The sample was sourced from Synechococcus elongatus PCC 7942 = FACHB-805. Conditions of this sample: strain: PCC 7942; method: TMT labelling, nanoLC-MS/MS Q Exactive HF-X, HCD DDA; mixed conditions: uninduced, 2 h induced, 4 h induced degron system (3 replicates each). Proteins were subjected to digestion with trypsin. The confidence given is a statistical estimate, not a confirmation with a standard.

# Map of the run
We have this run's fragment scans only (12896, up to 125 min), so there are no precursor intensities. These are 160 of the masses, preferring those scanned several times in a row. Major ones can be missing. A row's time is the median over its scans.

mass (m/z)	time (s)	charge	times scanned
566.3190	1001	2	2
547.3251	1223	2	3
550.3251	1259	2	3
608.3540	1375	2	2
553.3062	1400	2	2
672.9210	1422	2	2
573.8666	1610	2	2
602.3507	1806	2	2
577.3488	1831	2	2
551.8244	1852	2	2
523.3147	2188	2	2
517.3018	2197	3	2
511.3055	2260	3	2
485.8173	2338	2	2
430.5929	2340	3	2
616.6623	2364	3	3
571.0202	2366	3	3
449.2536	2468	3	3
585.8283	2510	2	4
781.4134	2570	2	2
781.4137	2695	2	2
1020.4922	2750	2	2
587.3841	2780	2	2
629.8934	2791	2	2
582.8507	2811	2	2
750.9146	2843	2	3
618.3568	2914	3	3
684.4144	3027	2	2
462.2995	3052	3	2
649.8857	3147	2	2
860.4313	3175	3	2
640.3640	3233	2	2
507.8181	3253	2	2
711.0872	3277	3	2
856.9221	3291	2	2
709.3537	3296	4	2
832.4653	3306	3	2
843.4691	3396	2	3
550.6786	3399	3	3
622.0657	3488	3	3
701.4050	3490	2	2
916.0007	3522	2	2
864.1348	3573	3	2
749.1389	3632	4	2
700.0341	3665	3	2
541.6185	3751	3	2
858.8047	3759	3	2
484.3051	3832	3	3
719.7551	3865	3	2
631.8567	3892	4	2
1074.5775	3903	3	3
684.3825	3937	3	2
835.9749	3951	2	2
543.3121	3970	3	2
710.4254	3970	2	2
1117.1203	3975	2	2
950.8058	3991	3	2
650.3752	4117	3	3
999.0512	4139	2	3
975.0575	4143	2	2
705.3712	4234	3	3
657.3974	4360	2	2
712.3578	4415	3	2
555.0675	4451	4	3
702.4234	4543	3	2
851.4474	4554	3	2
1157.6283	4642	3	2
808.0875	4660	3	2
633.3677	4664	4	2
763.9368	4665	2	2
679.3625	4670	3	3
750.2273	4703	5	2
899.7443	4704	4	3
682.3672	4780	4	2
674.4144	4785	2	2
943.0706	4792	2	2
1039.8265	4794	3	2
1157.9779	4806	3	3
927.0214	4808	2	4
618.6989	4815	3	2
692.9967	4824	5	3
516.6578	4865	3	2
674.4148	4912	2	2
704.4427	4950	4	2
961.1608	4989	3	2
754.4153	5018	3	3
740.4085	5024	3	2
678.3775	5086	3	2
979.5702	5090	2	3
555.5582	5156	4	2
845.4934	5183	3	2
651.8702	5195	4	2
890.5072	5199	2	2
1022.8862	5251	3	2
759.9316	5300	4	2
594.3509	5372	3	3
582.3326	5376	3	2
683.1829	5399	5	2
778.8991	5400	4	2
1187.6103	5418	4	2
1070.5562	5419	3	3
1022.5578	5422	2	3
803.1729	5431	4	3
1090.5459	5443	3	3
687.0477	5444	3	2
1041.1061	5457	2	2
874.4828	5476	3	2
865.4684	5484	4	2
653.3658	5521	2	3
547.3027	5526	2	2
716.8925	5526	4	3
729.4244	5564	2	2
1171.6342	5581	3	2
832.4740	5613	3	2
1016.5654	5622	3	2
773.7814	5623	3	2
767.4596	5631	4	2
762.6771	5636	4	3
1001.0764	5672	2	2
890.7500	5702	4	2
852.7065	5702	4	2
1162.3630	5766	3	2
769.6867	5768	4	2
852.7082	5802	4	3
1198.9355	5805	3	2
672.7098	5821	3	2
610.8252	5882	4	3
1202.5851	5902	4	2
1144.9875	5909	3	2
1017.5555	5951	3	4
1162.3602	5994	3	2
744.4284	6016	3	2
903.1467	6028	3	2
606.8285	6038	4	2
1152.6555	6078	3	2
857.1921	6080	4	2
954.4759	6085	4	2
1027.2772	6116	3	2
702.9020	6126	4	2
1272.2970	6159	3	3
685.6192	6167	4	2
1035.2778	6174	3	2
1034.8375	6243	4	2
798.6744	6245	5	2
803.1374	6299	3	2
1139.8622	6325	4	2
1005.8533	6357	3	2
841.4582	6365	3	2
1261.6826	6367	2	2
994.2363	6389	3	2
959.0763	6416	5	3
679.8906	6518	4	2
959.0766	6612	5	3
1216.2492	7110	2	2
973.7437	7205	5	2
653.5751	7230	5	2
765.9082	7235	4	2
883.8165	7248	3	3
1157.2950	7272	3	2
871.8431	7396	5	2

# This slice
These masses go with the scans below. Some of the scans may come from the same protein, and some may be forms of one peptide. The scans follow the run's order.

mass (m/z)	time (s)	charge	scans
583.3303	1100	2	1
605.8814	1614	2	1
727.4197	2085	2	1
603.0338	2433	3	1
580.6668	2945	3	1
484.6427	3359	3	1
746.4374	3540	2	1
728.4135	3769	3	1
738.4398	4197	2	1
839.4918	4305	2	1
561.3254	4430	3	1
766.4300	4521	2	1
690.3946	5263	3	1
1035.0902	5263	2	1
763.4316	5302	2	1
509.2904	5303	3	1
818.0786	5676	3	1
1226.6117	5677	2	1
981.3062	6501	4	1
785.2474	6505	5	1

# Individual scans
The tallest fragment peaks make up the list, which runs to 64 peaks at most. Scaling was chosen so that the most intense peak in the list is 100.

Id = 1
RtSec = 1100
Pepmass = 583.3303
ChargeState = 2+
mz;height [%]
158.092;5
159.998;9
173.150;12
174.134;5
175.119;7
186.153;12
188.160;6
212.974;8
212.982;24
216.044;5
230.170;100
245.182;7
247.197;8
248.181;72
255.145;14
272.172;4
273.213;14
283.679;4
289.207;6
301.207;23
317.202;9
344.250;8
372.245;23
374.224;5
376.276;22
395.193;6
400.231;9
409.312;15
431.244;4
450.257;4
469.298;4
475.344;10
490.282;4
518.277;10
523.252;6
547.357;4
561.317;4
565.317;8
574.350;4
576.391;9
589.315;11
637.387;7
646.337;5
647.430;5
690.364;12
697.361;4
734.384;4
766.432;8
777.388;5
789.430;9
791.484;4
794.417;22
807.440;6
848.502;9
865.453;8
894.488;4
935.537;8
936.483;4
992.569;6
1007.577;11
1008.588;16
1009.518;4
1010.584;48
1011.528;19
Interpretation: [TMT6plex]-AAPPAEQPR
How sure: near certain, 99%
Not ruled out: none
From: Uncharacterized protein (Synpcc7942_0964, Q31PM5)
Interpreted peaks: 158.09: y1-NH3; 175.12: y1; 230.17: cleaved tag; 255.15: y2-NH3; 272.17: y2; 273.21: a1; 301.21: b1; 344.25: a2; 372.25: b2; 395.19: PPAE internal; 400.23: y3; 469.30: b3; 523.25: PPAEQ internal; 637.39: b5; 697.36: y6; 766.43: b6; 777.39: y7-NH3; 794.42: y7; 865.45: y8; 894.49: b7
Further peaks fit a co-eluting peptide: [TMT6plex]-SGGSATVK[TMT6plex] [z=2] - 374.22: b2; 376.28: y1; 431.24: b3; 475.34: y2; 518.28: b4; 576.39: y3; 589.32: b5; 647.43: y4; 690.36: b6; 789.43: b7; 791.48: y6; 848.50: y7

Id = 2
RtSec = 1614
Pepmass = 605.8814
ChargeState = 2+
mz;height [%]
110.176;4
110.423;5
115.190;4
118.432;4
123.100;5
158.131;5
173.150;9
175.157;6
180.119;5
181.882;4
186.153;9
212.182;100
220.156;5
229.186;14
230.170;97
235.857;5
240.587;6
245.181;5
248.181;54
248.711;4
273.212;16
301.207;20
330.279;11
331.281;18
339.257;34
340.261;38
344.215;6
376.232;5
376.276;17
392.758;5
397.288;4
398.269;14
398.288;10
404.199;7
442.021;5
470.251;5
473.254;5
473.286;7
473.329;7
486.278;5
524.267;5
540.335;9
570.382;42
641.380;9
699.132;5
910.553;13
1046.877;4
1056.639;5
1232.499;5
Interpretation: [TMT6plex]-APAATPPK[TMT6plex]
How sure: near certain, 99%
Not ruled out: none
From: Uncharacterized protein (Synpcc7942_0964, Q31PM5)
Interpreted peaks: 230.17: cleaved tag; 273.21: a1; 301.21: b1; 376.28: y1; 473.33: y2; 540.34: b4; 570.38: y3; 641.38: b5; 910.55: y7

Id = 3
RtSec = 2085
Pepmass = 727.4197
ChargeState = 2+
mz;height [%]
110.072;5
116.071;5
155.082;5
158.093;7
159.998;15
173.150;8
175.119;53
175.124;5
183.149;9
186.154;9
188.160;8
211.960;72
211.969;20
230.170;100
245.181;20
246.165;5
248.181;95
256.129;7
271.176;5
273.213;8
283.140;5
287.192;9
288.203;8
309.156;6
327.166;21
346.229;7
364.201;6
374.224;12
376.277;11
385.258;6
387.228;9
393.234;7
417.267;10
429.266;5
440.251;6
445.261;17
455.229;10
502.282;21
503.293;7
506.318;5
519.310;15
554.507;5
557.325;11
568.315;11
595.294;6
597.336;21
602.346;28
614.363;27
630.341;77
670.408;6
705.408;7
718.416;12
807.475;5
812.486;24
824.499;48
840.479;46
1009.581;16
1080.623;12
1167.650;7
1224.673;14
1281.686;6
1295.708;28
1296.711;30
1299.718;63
Interpretation: [TMT6plex]-GSAGQPIPGTAIR
How sure: near certain, 99%
Not ruled out: none
From: Long-chain-fatty-acid CoA ligase (Synpcc7942_0918, Q31PS1)
Interpreted peaks: 158.09: y1-NH3; 175.12: y1; 230.17: cleaved tag; 256.13: PGT internal; 271.18: y2-NH3; 283.14: GQP internal; 287.19: b1; 288.20: y2; 327.17: PGTA internal; 346.23: a2; 374.22: b2; 417.27: a3; 440.25: PGTAI internal; 445.26: b3; 502.28: b4; 597.34: y6-NH3; 602.35: a5; 614.36: y6; 630.34: b5; 718.42: parent-H2O++; 807.48: y8-NH3; 812.49: a7; 824.50: y8; 840.48: b7; 1009.58: y10; 1080.62: y11; 1167.65: y12

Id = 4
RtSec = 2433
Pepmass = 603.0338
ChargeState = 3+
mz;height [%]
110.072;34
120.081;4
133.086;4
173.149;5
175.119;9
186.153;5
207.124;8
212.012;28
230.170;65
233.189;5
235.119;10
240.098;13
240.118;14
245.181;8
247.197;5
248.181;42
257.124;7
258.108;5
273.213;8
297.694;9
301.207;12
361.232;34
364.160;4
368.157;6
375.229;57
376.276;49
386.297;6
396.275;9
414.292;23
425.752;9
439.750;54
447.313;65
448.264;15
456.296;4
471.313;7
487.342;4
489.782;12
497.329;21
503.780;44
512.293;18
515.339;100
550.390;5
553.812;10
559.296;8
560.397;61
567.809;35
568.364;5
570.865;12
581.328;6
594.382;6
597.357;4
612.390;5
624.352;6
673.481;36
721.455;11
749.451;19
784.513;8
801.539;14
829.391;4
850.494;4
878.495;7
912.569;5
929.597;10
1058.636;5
Interpretation: [TMT6plex]-AITPHEQQLLAK[TMT6plex]
How sure: near certain, 99%
Not ruled out: none
From: Long-chain-fatty-acid CoA ligase (Synpcc7942_0918, Q31PS1)
Interpreted peaks: 110.07: Imm-H; 207.12: PH-CO internal; 230.17: cleaved tag; 235.12: PH internal; 240.10: EQ-H2O internal; 257.12: QQ internal; 258.11: EQ internal; 273.21: a1; 301.21: b1; 364.16: PHE internal; 375.23: b5++; 376.28: y1; 386.30: a2; 414.29: b2; 439.75: b6++; 447.31: y2; 487.34: a3; 497.33: b3-H2O; 503.78: b7++; 515.34: b3; 559.30: b8-NH3++; 560.40: y3; 567.81: b8++; 594.38: b4-H2O; 597.36: parent-NH3+++; 612.39: b4; 624.35: b9++; 673.48: y4; 721.46: a5; 749.45: b5; 784.51: y5-NH3; 801.54: y5; 850.49: a6; 878.50: b6; 912.57: y6-NH3; 929.60: y6; 1058.64: y7

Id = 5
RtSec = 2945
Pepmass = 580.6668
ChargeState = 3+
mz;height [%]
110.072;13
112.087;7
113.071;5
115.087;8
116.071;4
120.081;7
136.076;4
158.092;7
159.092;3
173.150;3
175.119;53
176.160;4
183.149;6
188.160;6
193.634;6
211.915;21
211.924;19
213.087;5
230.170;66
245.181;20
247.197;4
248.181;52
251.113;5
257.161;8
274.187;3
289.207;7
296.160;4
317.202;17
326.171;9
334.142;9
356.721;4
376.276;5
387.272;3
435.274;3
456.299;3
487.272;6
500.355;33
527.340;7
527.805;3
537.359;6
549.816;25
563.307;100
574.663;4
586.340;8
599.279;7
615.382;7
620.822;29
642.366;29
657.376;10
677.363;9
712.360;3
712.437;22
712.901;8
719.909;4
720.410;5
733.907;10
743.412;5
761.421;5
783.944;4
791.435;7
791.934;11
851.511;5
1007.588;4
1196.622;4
Interpretation: [TMT6plex]-SPIDTERPDLLVR
How sure: near certain, 99%
Not ruled out: none
From: N6-adenine-specific DNA methylase-like (Synpcc7942_1263, Q31NS6)
Interpreted peaks: 112.09: Imm-R-NH3; 158.09: y1-NH3; 175.12: y1; 213.09: PD internal; 230.17: cleaved tag; 257.16: y2-NH3; 274.19: y2; 289.21: a1; 317.20: b1; 326.17: PID internal; 356.72: y6++; 387.27: y3; 500.36: y4; 527.34: b3; 549.82: y9++; 563.31: b8++; 574.66: parent-H2O+++; 615.38: y5; 620.82: b9++; 642.37: b4; 677.36: b10++; 712.36: PIDTER internal; 712.44: y6; 733.91: b11++; 743.41: b5; 851.51: y7-NH3; 1196.62: y10-NH3

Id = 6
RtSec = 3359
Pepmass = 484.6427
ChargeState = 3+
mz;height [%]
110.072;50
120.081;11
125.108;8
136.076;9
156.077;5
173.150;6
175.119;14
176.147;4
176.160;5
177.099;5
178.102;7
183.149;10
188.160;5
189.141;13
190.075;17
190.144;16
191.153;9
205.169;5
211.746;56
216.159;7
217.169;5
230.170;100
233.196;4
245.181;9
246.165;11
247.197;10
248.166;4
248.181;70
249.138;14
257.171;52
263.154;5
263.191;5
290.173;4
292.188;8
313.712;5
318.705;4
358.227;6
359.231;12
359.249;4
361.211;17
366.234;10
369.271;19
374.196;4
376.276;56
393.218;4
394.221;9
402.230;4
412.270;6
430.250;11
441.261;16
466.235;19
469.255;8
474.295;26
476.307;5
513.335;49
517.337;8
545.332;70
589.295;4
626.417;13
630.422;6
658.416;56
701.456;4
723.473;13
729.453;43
Interpretation: [TMT6plex]-MLALAPLHK[TMT6plex]
How sure: near certain, 99%
Not ruled out: none
From: Long-chain-fatty-acid CoA ligase (Synpcc7942_0918, Q31PS1)
Interpreted peaks: 110.07: Imm-H; 230.17: cleaved tag; 257.17: y2++; 313.71: y3++; 359.25: y1-NH3; 361.21: b1; 376.28: y1; 474.30: b2; 513.34: y2; 517.34: a3; 545.33: b3; 626.42: y3; 630.42: a4; 658.42: b4; 701.46: a5; 723.47: y4; 729.45: b5

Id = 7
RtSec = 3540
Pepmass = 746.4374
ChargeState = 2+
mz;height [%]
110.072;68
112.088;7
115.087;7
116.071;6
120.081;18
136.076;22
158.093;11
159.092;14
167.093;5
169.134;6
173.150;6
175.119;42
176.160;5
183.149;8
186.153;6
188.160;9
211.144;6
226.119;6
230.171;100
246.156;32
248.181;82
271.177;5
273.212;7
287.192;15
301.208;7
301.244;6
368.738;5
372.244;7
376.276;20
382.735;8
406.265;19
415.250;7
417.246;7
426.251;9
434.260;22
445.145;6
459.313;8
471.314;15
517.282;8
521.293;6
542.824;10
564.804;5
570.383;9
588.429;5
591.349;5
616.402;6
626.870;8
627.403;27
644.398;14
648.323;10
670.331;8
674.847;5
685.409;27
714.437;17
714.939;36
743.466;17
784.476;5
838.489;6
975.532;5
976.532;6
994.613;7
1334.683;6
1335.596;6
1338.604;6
Interpretation: [TMT6plex]-GFPIVPEM[Oxidation]K[TMT6plex]
How sure: very likely, 90%
Not ruled out: none
From: Uncharacterized protein (Synpcc7942_0964, Q31PM5)
Interpreted peaks: 120.08: Imm-F; 230.17: cleaved tag; 287.19: b1; 376.28: y1; 406.27: a2; 434.26: b2; 459.31: y2-CH4SO; 521.29: y7-NH3++; 616.40: a4; 644.40: b4; 685.41: y4-CH4SO; 714.44: parent-CH4SO++; 743.47: b5; 784.48: y5-CH4SO; 994.61: y7-CH4SO

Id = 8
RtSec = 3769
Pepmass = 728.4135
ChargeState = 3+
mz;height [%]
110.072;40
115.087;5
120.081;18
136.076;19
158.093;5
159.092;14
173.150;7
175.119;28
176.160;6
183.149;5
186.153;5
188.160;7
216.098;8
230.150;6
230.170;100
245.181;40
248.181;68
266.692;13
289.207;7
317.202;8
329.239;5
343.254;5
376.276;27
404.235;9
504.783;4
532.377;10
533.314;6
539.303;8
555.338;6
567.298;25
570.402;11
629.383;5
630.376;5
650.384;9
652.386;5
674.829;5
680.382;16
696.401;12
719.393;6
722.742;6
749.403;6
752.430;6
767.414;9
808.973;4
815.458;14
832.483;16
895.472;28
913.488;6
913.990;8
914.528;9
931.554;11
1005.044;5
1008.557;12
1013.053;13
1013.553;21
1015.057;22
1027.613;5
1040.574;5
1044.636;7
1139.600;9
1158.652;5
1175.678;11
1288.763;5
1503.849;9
Interpretation: [TMT6plex]-SSYISQIMLVGQDRK[TMT6plex]
How sure: near certain, 99%
Not ruled out: none
From: Long-chain-fatty-acid CoA ligase (Synpcc7942_0918, Q31PS1)
Interpreted peaks: 136.08: Imm-Y; 230.17: cleaved tag; 266.69: y2++; 289.21: a1; 317.20: b1; 376.28: y1; 404.24: b2; 532.38: y2; 539.30: a3; 567.30: b3; 630.38: y3-NH3; 652.39: a4; 680.38: b4; 722.74: parent-NH3+++; 749.40: b5-H2O; 752.43: y11++; 767.41: b5; 808.97: y12++; 815.46: y5-NH3; 832.48: y5; 895.47: b6; 914.53: y6-NH3; 931.55: y6; 1008.56: b7; 1027.61: y7-NH3; 1044.64: y7; 1139.60: b8; 1158.65: y8-NH3; 1175.68: y8; 1288.76: y9; 1503.85: y11

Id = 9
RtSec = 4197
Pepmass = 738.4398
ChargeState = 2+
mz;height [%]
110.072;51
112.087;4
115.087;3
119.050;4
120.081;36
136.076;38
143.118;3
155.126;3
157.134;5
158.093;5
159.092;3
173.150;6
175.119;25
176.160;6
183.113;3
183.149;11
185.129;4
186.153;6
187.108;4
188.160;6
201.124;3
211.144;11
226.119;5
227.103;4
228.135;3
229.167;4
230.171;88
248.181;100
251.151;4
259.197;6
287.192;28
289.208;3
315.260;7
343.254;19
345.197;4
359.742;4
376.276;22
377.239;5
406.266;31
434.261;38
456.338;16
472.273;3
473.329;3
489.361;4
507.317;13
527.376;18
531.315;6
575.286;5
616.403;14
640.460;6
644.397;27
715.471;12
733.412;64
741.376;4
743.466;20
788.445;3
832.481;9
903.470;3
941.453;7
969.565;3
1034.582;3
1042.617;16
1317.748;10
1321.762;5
Relative to scan 7, the neutral mass is about 16.00 Da lighter. The peaks in common include that scan's b1, b2, b4, b5 and y1.
Interpretation: [TMT6plex]-GFPIVPEMK[TMT6plex]
How sure: near certain, 99%
Not ruled out: none
From: Uncharacterized protein (Synpcc7942_0964, Q31PM5)
Interpreted peaks: 120.08: Imm-F; 230.17: cleaved tag; 259.20: a1; 287.19: b1; 376.28: y1; 406.27: a2; 434.26: b2; 507.32: y2; 531.32: b3; 616.40: a4; 644.40: b4; 715.47: a5; 733.41: y4; 743.47: b5; 832.48: y5; 969.57: b7; 1042.62: y7

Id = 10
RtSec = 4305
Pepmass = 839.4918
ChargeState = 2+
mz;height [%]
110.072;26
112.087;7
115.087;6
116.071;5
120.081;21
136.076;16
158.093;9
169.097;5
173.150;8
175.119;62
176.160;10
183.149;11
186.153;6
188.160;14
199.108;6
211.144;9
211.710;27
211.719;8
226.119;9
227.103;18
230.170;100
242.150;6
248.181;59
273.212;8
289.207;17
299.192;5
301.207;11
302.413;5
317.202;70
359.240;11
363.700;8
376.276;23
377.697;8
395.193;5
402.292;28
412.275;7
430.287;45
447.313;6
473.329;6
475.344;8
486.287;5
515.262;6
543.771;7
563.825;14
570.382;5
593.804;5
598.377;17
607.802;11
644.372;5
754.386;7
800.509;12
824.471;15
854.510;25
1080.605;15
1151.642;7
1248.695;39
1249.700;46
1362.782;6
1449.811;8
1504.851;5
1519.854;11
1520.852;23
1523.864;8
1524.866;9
Interpretation: [TMT6plex]-SLPAPEPILQLDR
How sure: near certain, 99%
Not ruled out: none
From: Long-chain-fatty-acid CoA ligase (Synpcc7942_0918, Q31PS1)
Interpreted peaks: 112.09: Imm-R-NH3; 158.09: y1-NH3; 175.12: y1; 230.17: cleaved tag; 289.21: a1; 317.20: b1; 395.19: PAPE internal; 402.29: a2; 412.28: b2-H2O; 430.29: b2; 570.38: a4; 598.38: b4; 644.37: y5; 824.47: b6; 854.51: y7; 1080.61: y9; 1151.64: y10; 1248.70: y11; 1249.70: y11 M+1

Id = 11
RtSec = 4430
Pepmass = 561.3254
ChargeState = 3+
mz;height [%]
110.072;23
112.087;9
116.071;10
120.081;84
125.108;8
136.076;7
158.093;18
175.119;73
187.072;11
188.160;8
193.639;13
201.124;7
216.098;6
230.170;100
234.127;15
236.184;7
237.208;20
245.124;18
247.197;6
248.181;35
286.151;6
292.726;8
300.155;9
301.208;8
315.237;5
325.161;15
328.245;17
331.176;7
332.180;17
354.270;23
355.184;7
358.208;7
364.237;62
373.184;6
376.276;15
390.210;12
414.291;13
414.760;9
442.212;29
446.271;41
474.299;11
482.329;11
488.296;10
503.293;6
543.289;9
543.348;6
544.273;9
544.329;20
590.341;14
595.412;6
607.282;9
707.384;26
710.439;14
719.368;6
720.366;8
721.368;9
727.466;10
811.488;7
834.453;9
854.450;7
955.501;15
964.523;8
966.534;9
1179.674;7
Interpretation: [TMT6plex]-RLIDTFFGLSQR
How sure: near certain, 99%
Not ruled out: none
From: Long-chain-fatty-acid CoA ligase (Synpcc7942_0918, Q31PS1)
Interpreted peaks: 112.09: Imm-R-NH3; 120.08: Imm-F; 158.09: y1-NH3; 175.12: y1; 193.64: b1++; 201.12: LS internal; 216.10: SQ internal; 230.17: cleaved tag; 286.15: y2-NH3; 364.24: b4++; 373.18: y3-NH3; 390.21: y3; 414.76: b5++; 482.33: b2-NH3; 488.30: b6++; 503.29: y4; 543.29: y5-NH3; 590.34: b8++; 595.41: b3-NH3; 707.38: y6; 710.44: b4-NH3; 727.47: b4; 811.49: b5-NH3; 854.45: y7; 955.50: y8; 1179.67: b8

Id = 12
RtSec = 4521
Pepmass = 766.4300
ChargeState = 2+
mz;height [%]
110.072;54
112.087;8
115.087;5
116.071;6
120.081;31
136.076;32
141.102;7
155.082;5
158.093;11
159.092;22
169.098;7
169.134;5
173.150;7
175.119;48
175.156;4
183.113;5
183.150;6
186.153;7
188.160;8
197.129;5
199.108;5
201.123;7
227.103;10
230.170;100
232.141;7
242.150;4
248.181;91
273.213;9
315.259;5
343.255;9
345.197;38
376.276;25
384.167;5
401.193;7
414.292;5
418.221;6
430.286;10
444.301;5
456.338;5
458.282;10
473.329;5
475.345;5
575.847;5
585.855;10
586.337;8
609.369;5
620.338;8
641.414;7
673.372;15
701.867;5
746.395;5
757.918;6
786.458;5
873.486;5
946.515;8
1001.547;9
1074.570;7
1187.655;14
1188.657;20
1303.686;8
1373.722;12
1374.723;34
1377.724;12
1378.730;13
Interpretation: [TMT6plex]-DIQSLSQIWGR
How sure: near certain, 99%
Not ruled out: none
From: Long-chain-fatty-acid CoA ligase (Synpcc7942_0918, Q31PS1)
Interpreted peaks: 112.09: Imm-R-NH3; 158.09: y1-NH3; 159.09: Imm-W; 175.12: y1; 230.17: cleaved tag; 232.14: y2; 345.20: b1; 401.19: y3-NH3; 418.22: y3; 430.29: a2; 458.28: b2; 586.34: b3; 673.37: b4; 746.40: y6; 757.92: parent-NH3++; 786.46: b5; 873.49: b6; 946.52: y8; 1001.55: b7; 1074.57: y9; 1187.66: y10; 1188.66: y10 M+1

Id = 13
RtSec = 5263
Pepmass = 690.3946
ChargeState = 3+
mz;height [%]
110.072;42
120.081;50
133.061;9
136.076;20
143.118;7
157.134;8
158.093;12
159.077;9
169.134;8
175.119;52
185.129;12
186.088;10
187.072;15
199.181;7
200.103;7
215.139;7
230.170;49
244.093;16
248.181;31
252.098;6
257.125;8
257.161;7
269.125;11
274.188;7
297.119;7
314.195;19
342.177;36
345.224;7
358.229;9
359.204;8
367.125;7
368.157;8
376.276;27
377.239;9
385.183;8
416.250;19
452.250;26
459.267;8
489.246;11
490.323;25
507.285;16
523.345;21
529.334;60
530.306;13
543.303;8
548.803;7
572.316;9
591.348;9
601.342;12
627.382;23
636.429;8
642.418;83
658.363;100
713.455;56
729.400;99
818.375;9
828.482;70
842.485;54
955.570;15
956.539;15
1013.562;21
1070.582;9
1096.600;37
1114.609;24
Interpretation: [TMT6plex]-WLIADQGTLLAGAANAVR
How sure: near certain, 99%
Not ruled out: none
From: Long-chain-fatty-acid CoA ligase (Synpcc7942_0918, Q31PS1)
Interpreted peaks: 157.13: IA-CO internal; 158.09: y1-NH3; 159.08: GT internal; 175.12: y1; 185.13: IA internal; 186.09: QG internal; 187.07: AD internal; 200.10: AGA internal; 215.14: TL internal; 230.17: cleaved tag; 244.09: DQ internal; 257.13: AAN internal; 257.16: y2-NH3; 274.19: y2; 345.22: y3; 416.25: b1; 459.27: y4; 529.33: b2; 530.31: y5; 601.34: y6; 642.42: b3; 658.36: y7; 713.46: b4; 729.40: y8; 828.48: b5; 842.49: y9; 955.57: y10; 956.54: b6; 1013.56: b7; 1096.60: b8-H2O; 1114.61: b8

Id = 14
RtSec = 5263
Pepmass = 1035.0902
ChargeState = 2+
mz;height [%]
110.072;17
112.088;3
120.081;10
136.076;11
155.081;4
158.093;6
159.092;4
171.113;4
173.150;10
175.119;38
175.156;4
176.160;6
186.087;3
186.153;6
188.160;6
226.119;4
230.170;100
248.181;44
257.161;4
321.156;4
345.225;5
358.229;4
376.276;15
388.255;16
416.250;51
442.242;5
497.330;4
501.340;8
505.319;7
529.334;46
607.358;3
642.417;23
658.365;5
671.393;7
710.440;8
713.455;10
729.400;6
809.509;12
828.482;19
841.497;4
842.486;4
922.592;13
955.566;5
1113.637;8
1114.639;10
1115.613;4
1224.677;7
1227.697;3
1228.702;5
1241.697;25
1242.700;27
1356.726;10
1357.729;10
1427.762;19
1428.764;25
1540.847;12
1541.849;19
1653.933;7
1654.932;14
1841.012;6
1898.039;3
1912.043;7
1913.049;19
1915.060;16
The same neutral mass as scan 13, at another charge and at about the same time. Recurring here: scan 13's b4, b5, y1, y3, y7, y8, y9 and y10.
Interpretation: [TMT6plex]-WLIADQGTLLAGAANAVR
How sure: near certain, 99%
Not ruled out: none
From: Long-chain-fatty-acid CoA ligase (Synpcc7942_0918, Q31PS1)
Interpreted peaks: 112.09: Imm-R-NH3; 158.09: y1-NH3; 159.09: Imm-W; 171.11: AV internal; 175.12: y1; 186.09: QG internal; 230.17: cleaved tag; 257.16: y2-NH3; 345.23: y3; 388.26: a1; 416.25: b1; 442.24: y4-NH3; 501.34: a2; 529.33: b2; 642.42: b3; 658.37: y7; 713.46: b4; 729.40: y8; 828.48: b5; 842.49: y9; 955.57: y10; 1113.64: y12; 1114.64: y12 M+1; 1224.68: y13-NH3; 1227.70: b9; 1228.70: b9 M+1; 1241.70: y13; 1242.70: y13 M+1; 1356.73: y14; 1357.73: y14 M+1; 1427.76: y15; 1428.76: y15 M+1; 1540.85: y16; 1541.85: y16 M+1; 1653.93: y17; 1654.93: y17 M+1

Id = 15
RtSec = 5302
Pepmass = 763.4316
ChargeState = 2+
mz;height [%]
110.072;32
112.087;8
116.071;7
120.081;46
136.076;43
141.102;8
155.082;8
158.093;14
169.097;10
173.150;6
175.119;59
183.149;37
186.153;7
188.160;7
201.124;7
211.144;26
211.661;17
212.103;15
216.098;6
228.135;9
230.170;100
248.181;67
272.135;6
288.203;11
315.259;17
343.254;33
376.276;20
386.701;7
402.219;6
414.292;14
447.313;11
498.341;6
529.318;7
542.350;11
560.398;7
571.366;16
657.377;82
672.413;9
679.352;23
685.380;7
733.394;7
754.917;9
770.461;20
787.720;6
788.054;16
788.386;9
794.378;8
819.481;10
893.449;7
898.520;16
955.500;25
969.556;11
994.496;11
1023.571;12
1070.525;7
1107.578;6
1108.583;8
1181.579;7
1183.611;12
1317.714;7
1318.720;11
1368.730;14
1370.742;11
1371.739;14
Relative to scan 11, this peptide measures about 156.11 Da lighter. Recurring here: that scan's y1 and y8. Moved by the same mass: that scan's b4 to 571.37 (b3 here), b8 to 1023.57 (b7 here).
Interpretation: [TMT6plex]-LIDTFFGLSQR
How sure: near certain, 99%
Not ruled out: none
From: Long-chain-fatty-acid CoA ligase (Synpcc7942_0918, Q31PS1)
Interpreted peaks: 112.09: Imm-R-NH3; 120.08: Imm-F; 158.09: y1-NH3; 175.12: y1; 230.17: cleaved tag; 315.26: a1; 343.25: b1; 571.37: b3; 672.41: b4; 754.92: parent-NH3++; 819.48: b5; 955.50: y8; 1023.57: b7; 1070.53: y9; 1183.61: y10

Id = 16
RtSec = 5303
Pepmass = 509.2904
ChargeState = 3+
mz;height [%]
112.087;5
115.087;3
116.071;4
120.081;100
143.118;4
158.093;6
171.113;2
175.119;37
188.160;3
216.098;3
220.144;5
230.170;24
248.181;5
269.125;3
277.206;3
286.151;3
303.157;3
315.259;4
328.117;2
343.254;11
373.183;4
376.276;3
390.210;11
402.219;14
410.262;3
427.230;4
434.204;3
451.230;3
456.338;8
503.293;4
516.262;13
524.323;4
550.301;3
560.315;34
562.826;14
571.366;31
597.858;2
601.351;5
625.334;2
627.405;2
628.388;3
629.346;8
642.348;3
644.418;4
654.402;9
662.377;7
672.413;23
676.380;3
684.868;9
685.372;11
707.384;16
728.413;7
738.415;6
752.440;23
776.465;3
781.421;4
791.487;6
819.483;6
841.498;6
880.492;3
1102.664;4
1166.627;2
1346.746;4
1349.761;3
The same neutral mass as scan 15, at another charge and at about the same time. Recurring here: that scan's b1, b3, b4, b5 and y1.
Interpretation: [TMT6plex]-LIDTFFGLSQR
How sure: near certain, 99%
Not ruled out: none
From: Long-chain-fatty-acid CoA ligase (Synpcc7942_0918, Q31PS1)
Interpreted peaks: 112.09: Imm-R-NH3; 120.08: Imm-F; 143.12: GL-CO internal; 158.09: y1-NH3; 171.11: GL internal; 175.12: y1; 216.10: SQ internal; 230.17: cleaved tag; 286.15: y2-NH3; 315.26: a1; 343.25: b1; 373.18: y3-NH3; 390.21: y3; 456.34: b2; 503.29: y4; 560.32: y5; 571.37: b3; 644.42: a4; 654.40: b4-H2O; 672.41: b4; 707.38: y6; 791.49: a5; 819.48: b5

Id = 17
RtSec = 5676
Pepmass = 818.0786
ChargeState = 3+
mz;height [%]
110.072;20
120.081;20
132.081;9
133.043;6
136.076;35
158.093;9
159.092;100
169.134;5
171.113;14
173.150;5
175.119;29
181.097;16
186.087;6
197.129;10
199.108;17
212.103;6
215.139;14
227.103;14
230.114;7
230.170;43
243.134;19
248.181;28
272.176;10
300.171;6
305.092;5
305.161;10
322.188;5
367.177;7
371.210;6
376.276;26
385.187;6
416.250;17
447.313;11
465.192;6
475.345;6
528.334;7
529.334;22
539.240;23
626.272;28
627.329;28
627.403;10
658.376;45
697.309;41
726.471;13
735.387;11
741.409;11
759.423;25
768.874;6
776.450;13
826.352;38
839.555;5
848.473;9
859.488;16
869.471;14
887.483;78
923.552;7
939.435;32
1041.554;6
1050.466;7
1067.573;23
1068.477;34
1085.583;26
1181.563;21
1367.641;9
Interpretation: [TMT6plex]-WLETQPTWLELEASGC[Carbamidomethyl]FR
How sure: near certain, 99%
Not ruled out: none
From: Uncharacterized protein (Synpcc7942_0964, Q31PM5)
Interpreted peaks: 120.08: Imm-F; 133.04: Imm-C(cam); 158.09: y1-NH3; 159.09: Imm-W; 171.11: PT-CO internal; 175.12: y1; 181.10: PT-H2O internal; 199.11: PT internal; 212.10: TQ-H2O internal; 215.14: LE-CO internal; 230.11: TQ internal; 230.17: cleaved tag; 243.13: LE internal; 272.18: WL-CO internal; 300.17: WL internal; 305.09: SGC[Carbamidomethyl] internal; 305.16: y2-NH3; 322.19: y2; 367.18: PTW-H2O internal; 385.19: PTW internal; 416.25: b1; 465.19: y3-NH3; 529.33: b2; 539.24: y4; 626.27: y5; 658.38: b3; 697.31: y6; 741.41: b4-H2O; 759.42: b4; 826.35: y7; 859.49: a5; 869.47: b5-H2O; 887.48: b5; 939.44: y8; 1050.47: y9-H2O; 1067.57: b7-H2O; 1068.48: y9; 1085.58: b7; 1181.56: y10; 1367.64: y11

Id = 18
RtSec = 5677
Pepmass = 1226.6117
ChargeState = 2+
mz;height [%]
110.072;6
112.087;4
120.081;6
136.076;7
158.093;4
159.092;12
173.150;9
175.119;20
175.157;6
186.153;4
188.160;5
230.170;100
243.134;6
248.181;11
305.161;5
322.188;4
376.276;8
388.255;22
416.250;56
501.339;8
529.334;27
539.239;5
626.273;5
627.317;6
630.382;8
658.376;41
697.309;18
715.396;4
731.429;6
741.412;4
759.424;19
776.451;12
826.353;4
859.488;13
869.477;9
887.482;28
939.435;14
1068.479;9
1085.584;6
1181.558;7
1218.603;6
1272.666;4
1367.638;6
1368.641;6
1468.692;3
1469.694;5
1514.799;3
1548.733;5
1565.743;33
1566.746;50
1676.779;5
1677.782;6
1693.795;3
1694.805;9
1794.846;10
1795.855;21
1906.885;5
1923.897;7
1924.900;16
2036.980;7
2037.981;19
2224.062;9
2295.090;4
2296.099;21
Same neutral mass as scan 17, in a different charge state and at about the same time. Shared peaks include scan 17's y4, y5, y6, y7, y8, y9, y10 and y11.
Interpretation: [TMT6plex]-WLETQPTWLELEASGC[Carbamidomethyl]FR
How sure: near certain, 99%
Not ruled out: none
From: Uncharacterized protein (Synpcc7942_0964, Q31PM5)
Interpreted peaks: 112.09: Imm-R-NH3; 120.08: Imm-F; 158.09: y1-NH3; 159.09: Imm-W; 175.12: y1; 230.17: cleaved tag; 243.13: LE internal; 305.16: y2-NH3; 322.19: y2; 388.26: a1; 416.25: b1; 501.34: a2; 529.33: b2; 539.24: y4; 626.27: y5; 627.32: PTWLE internal; 630.38: a3; 658.38: b3; 697.31: y6; 731.43: a4; 741.41: b4-H2O; 759.42: b4; 826.35: y7; 859.49: a5; 869.48: b5-H2O; 887.48: b5; 939.44: y8; 1068.48: y9; 1085.58: b7; 1181.56: y10; 1367.64: y11; 1368.64: y11 M+1; 1468.69: y12; 1469.69: y12 M+1; 1565.74: y13; 1566.75: y13 M+1; 1676.78: y14-NH3; 1677.78: y14-NH3 M+1; 1693.80: y14; 1794.85: y15; 1923.90: y16; 2036.98: y17

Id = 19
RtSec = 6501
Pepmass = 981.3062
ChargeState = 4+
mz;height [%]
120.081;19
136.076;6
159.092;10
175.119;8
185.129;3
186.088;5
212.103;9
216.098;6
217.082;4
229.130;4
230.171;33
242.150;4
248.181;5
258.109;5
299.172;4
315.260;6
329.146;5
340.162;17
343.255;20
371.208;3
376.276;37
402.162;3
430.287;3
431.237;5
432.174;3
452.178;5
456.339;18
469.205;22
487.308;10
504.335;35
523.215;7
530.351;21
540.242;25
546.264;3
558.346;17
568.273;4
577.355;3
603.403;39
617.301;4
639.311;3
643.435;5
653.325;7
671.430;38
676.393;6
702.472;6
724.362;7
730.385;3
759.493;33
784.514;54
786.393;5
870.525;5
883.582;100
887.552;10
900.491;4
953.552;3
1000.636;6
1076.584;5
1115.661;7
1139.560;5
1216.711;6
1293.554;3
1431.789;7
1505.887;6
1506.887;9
Interpretation: [TMT6plex]-SLGALIVPNQEAIALWASEQGISQTDLQGVVQK[TMT6plex]
How sure: very likely, 90%
Not ruled out: none
From: Long-chain-fatty-acid CoA ligase (Synpcc7942_0918, Q31PS1)
Interpreted peaks: 159.09: Imm-W; 185.13: AL internal; 186.09: QG internal; 212.10: PN internal; 216.10: SQ internal; 217.08: SE internal; 230.17: cleaved tag; 242.15: LQ internal; 258.11: QE internal; 299.17: QGI internal; 329.15: QEA internal; 340.16: PNQ internal; 371.21: ALW internal; 376.28: y1; 402.16: SEQG internal; 430.29: b2; 432.17: SQTD internal; 469.21: PNQE internal; 487.31: b3; 504.34: y2; 530.35: a4; 540.24: PNQEA internal; 558.35: b4; 603.40: y3; 643.44: a5; 653.33: PNQEAI internal; 671.43: b5; 702.47: y4; 759.49: y5; 784.51: b6; 870.53: y6-NH3; 883.58: b7; 887.55: y6; 1000.64: y7; 1115.66: y8; 1216.71: y9; 1431.79: y11

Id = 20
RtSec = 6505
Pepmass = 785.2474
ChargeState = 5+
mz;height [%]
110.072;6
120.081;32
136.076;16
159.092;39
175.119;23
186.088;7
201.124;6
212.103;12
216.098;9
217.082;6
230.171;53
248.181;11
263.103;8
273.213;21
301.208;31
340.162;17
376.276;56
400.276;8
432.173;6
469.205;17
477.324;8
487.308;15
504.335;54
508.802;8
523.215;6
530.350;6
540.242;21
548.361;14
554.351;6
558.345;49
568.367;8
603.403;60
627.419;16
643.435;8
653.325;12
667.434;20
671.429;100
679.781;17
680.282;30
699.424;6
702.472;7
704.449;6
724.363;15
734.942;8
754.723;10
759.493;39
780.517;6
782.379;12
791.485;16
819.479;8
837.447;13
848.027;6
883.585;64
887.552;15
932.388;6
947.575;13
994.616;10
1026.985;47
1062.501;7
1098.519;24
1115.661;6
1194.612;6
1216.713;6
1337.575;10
The same neutral mass as scan 19, in a different charge state and at about the same time. Recurring here: scan 19's y1, y2, y3, y4, y5, y6, y8 and y9.
Interpretation: [TMT6plex]-SLGALIVPNQEAIALWASEQGISQTDLQGVVQK[TMT6plex]
How sure: very likely, 90%
Not ruled out: none
From: Long-chain-fatty-acid CoA ligase (Synpcc7942_0918, Q31PS1)
Interpreted peaks: 159.09: Imm-W; 186.09: QG internal; 201.12: IS internal; 212.10: PN internal; 216.10: SQ internal; 217.08: SE internal; 230.17: cleaved tag; 340.16: PNQ internal; 376.28: y1; 432.17: SQTD internal; 469.21: PNQE internal; 487.31: b3; 504.34: y2; 530.35: a4; 540.24: PNQEA internal; 558.35: b4; 603.40: y3; 643.44: a5; 653.33: PNQEAI internal; 671.43: b5; 702.47: y4; 759.49: y5; 883.59: b7; 887.55: y6; 1115.66: y8; 1216.71: y9

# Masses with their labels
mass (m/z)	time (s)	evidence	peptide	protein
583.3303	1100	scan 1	[TMT6plex]-AAPPAEQPR	Uncharacterized protein (Q31PM5)
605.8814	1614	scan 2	[TMT6plex]-APAATPPK[TMT6plex]	Uncharacterized protein (Q31PM5)
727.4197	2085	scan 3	[TMT6plex]-GSAGQPIPGTAIR	Long-chain-fatty-acid CoA ligase (Q31PS1)
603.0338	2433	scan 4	[TMT6plex]-AITPHEQQLLAK[TMT6plex]	Long-chain-fatty-acid CoA ligase (Q31PS1)
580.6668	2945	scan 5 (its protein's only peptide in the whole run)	[TMT6plex]-SPIDTERPDLLVR	N6-adenine-specific DNA methylase-like (Q31NS6) (rests on one peptide)
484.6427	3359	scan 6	[TMT6plex]-MLALAPLHK[TMT6plex]	Long-chain-fatty-acid CoA ligase (Q31PS1)
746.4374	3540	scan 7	[TMT6plex]-GFPIVPEM[Oxidation]K[TMT6plex]	Uncharacterized protein (Q31PM5)
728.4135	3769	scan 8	[TMT6plex]-SSYISQIMLVGQDRK[TMT6plex]	Long-chain-fatty-acid CoA ligase (Q31PS1)
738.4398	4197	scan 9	[TMT6plex]-GFPIVPEMK[TMT6plex]	Uncharacterized protein (Q31PM5)
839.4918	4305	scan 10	[TMT6plex]-SLPAPEPILQLDR	Long-chain-fatty-acid CoA ligase (Q31PS1)
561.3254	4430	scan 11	[TMT6plex]-RLIDTFFGLSQR	Long-chain-fatty-acid CoA ligase (Q31PS1)
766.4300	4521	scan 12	[TMT6plex]-DIQSLSQIWGR	Long-chain-fatty-acid CoA ligase (Q31PS1)
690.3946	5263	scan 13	[TMT6plex]-WLIADQGTLLAGAANAVR	Long-chain-fatty-acid CoA ligase (Q31PS1)
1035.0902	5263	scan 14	[TMT6plex]-WLIADQGTLLAGAANAVR	Long-chain-fatty-acid CoA ligase (Q31PS1)
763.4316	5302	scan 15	[TMT6plex]-LIDTFFGLSQR	Long-chain-fatty-acid CoA ligase (Q31PS1)
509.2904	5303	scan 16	[TMT6plex]-LIDTFFGLSQR	Long-chain-fatty-acid CoA ligase (Q31PS1)
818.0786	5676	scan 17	[TMT6plex]-WLETQPTWLELEASGC[Carbamidomethyl]FR	Uncharacterized protein (Q31PM5)
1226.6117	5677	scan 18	[TMT6plex]-WLETQPTWLELEASGC[Carbamidomethyl]FR	Uncharacterized protein (Q31PM5)
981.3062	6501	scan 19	[TMT6plex]-SLGALIVPNQEAIALWASEQGISQTDLQGVVQK[TMT6plex]	Long-chain-fatty-acid CoA ligase (Q31PS1)
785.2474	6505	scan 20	[TMT6plex]-SLGALIVPNQEAIALWASEQGISQTDLQGVVQK[TMT6plex]	Long-chain-fatty-acid CoA ligase (Q31PS1)

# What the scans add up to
- Scans 1, 2, 7, 9, 17 and 18: 4 peptides of Uncharacterized protein (Synpcc7942_0964, Q31PM5). These scans cover residues 114-131 and 140-165 of its 172 residues.
- Scans 3, 4, 6, 8, 10, 11, 12, 13, 14, 15, 16, 19 and 20: 10 peptides of Long-chain-fatty-acid CoA ligase (Synpcc7942_0918, Q31PS1). These scans cover residues 11-22, 28-38, 103-120, 191-203, 318-329, 359-367, 434-446 and 536-583 of its 649 residues.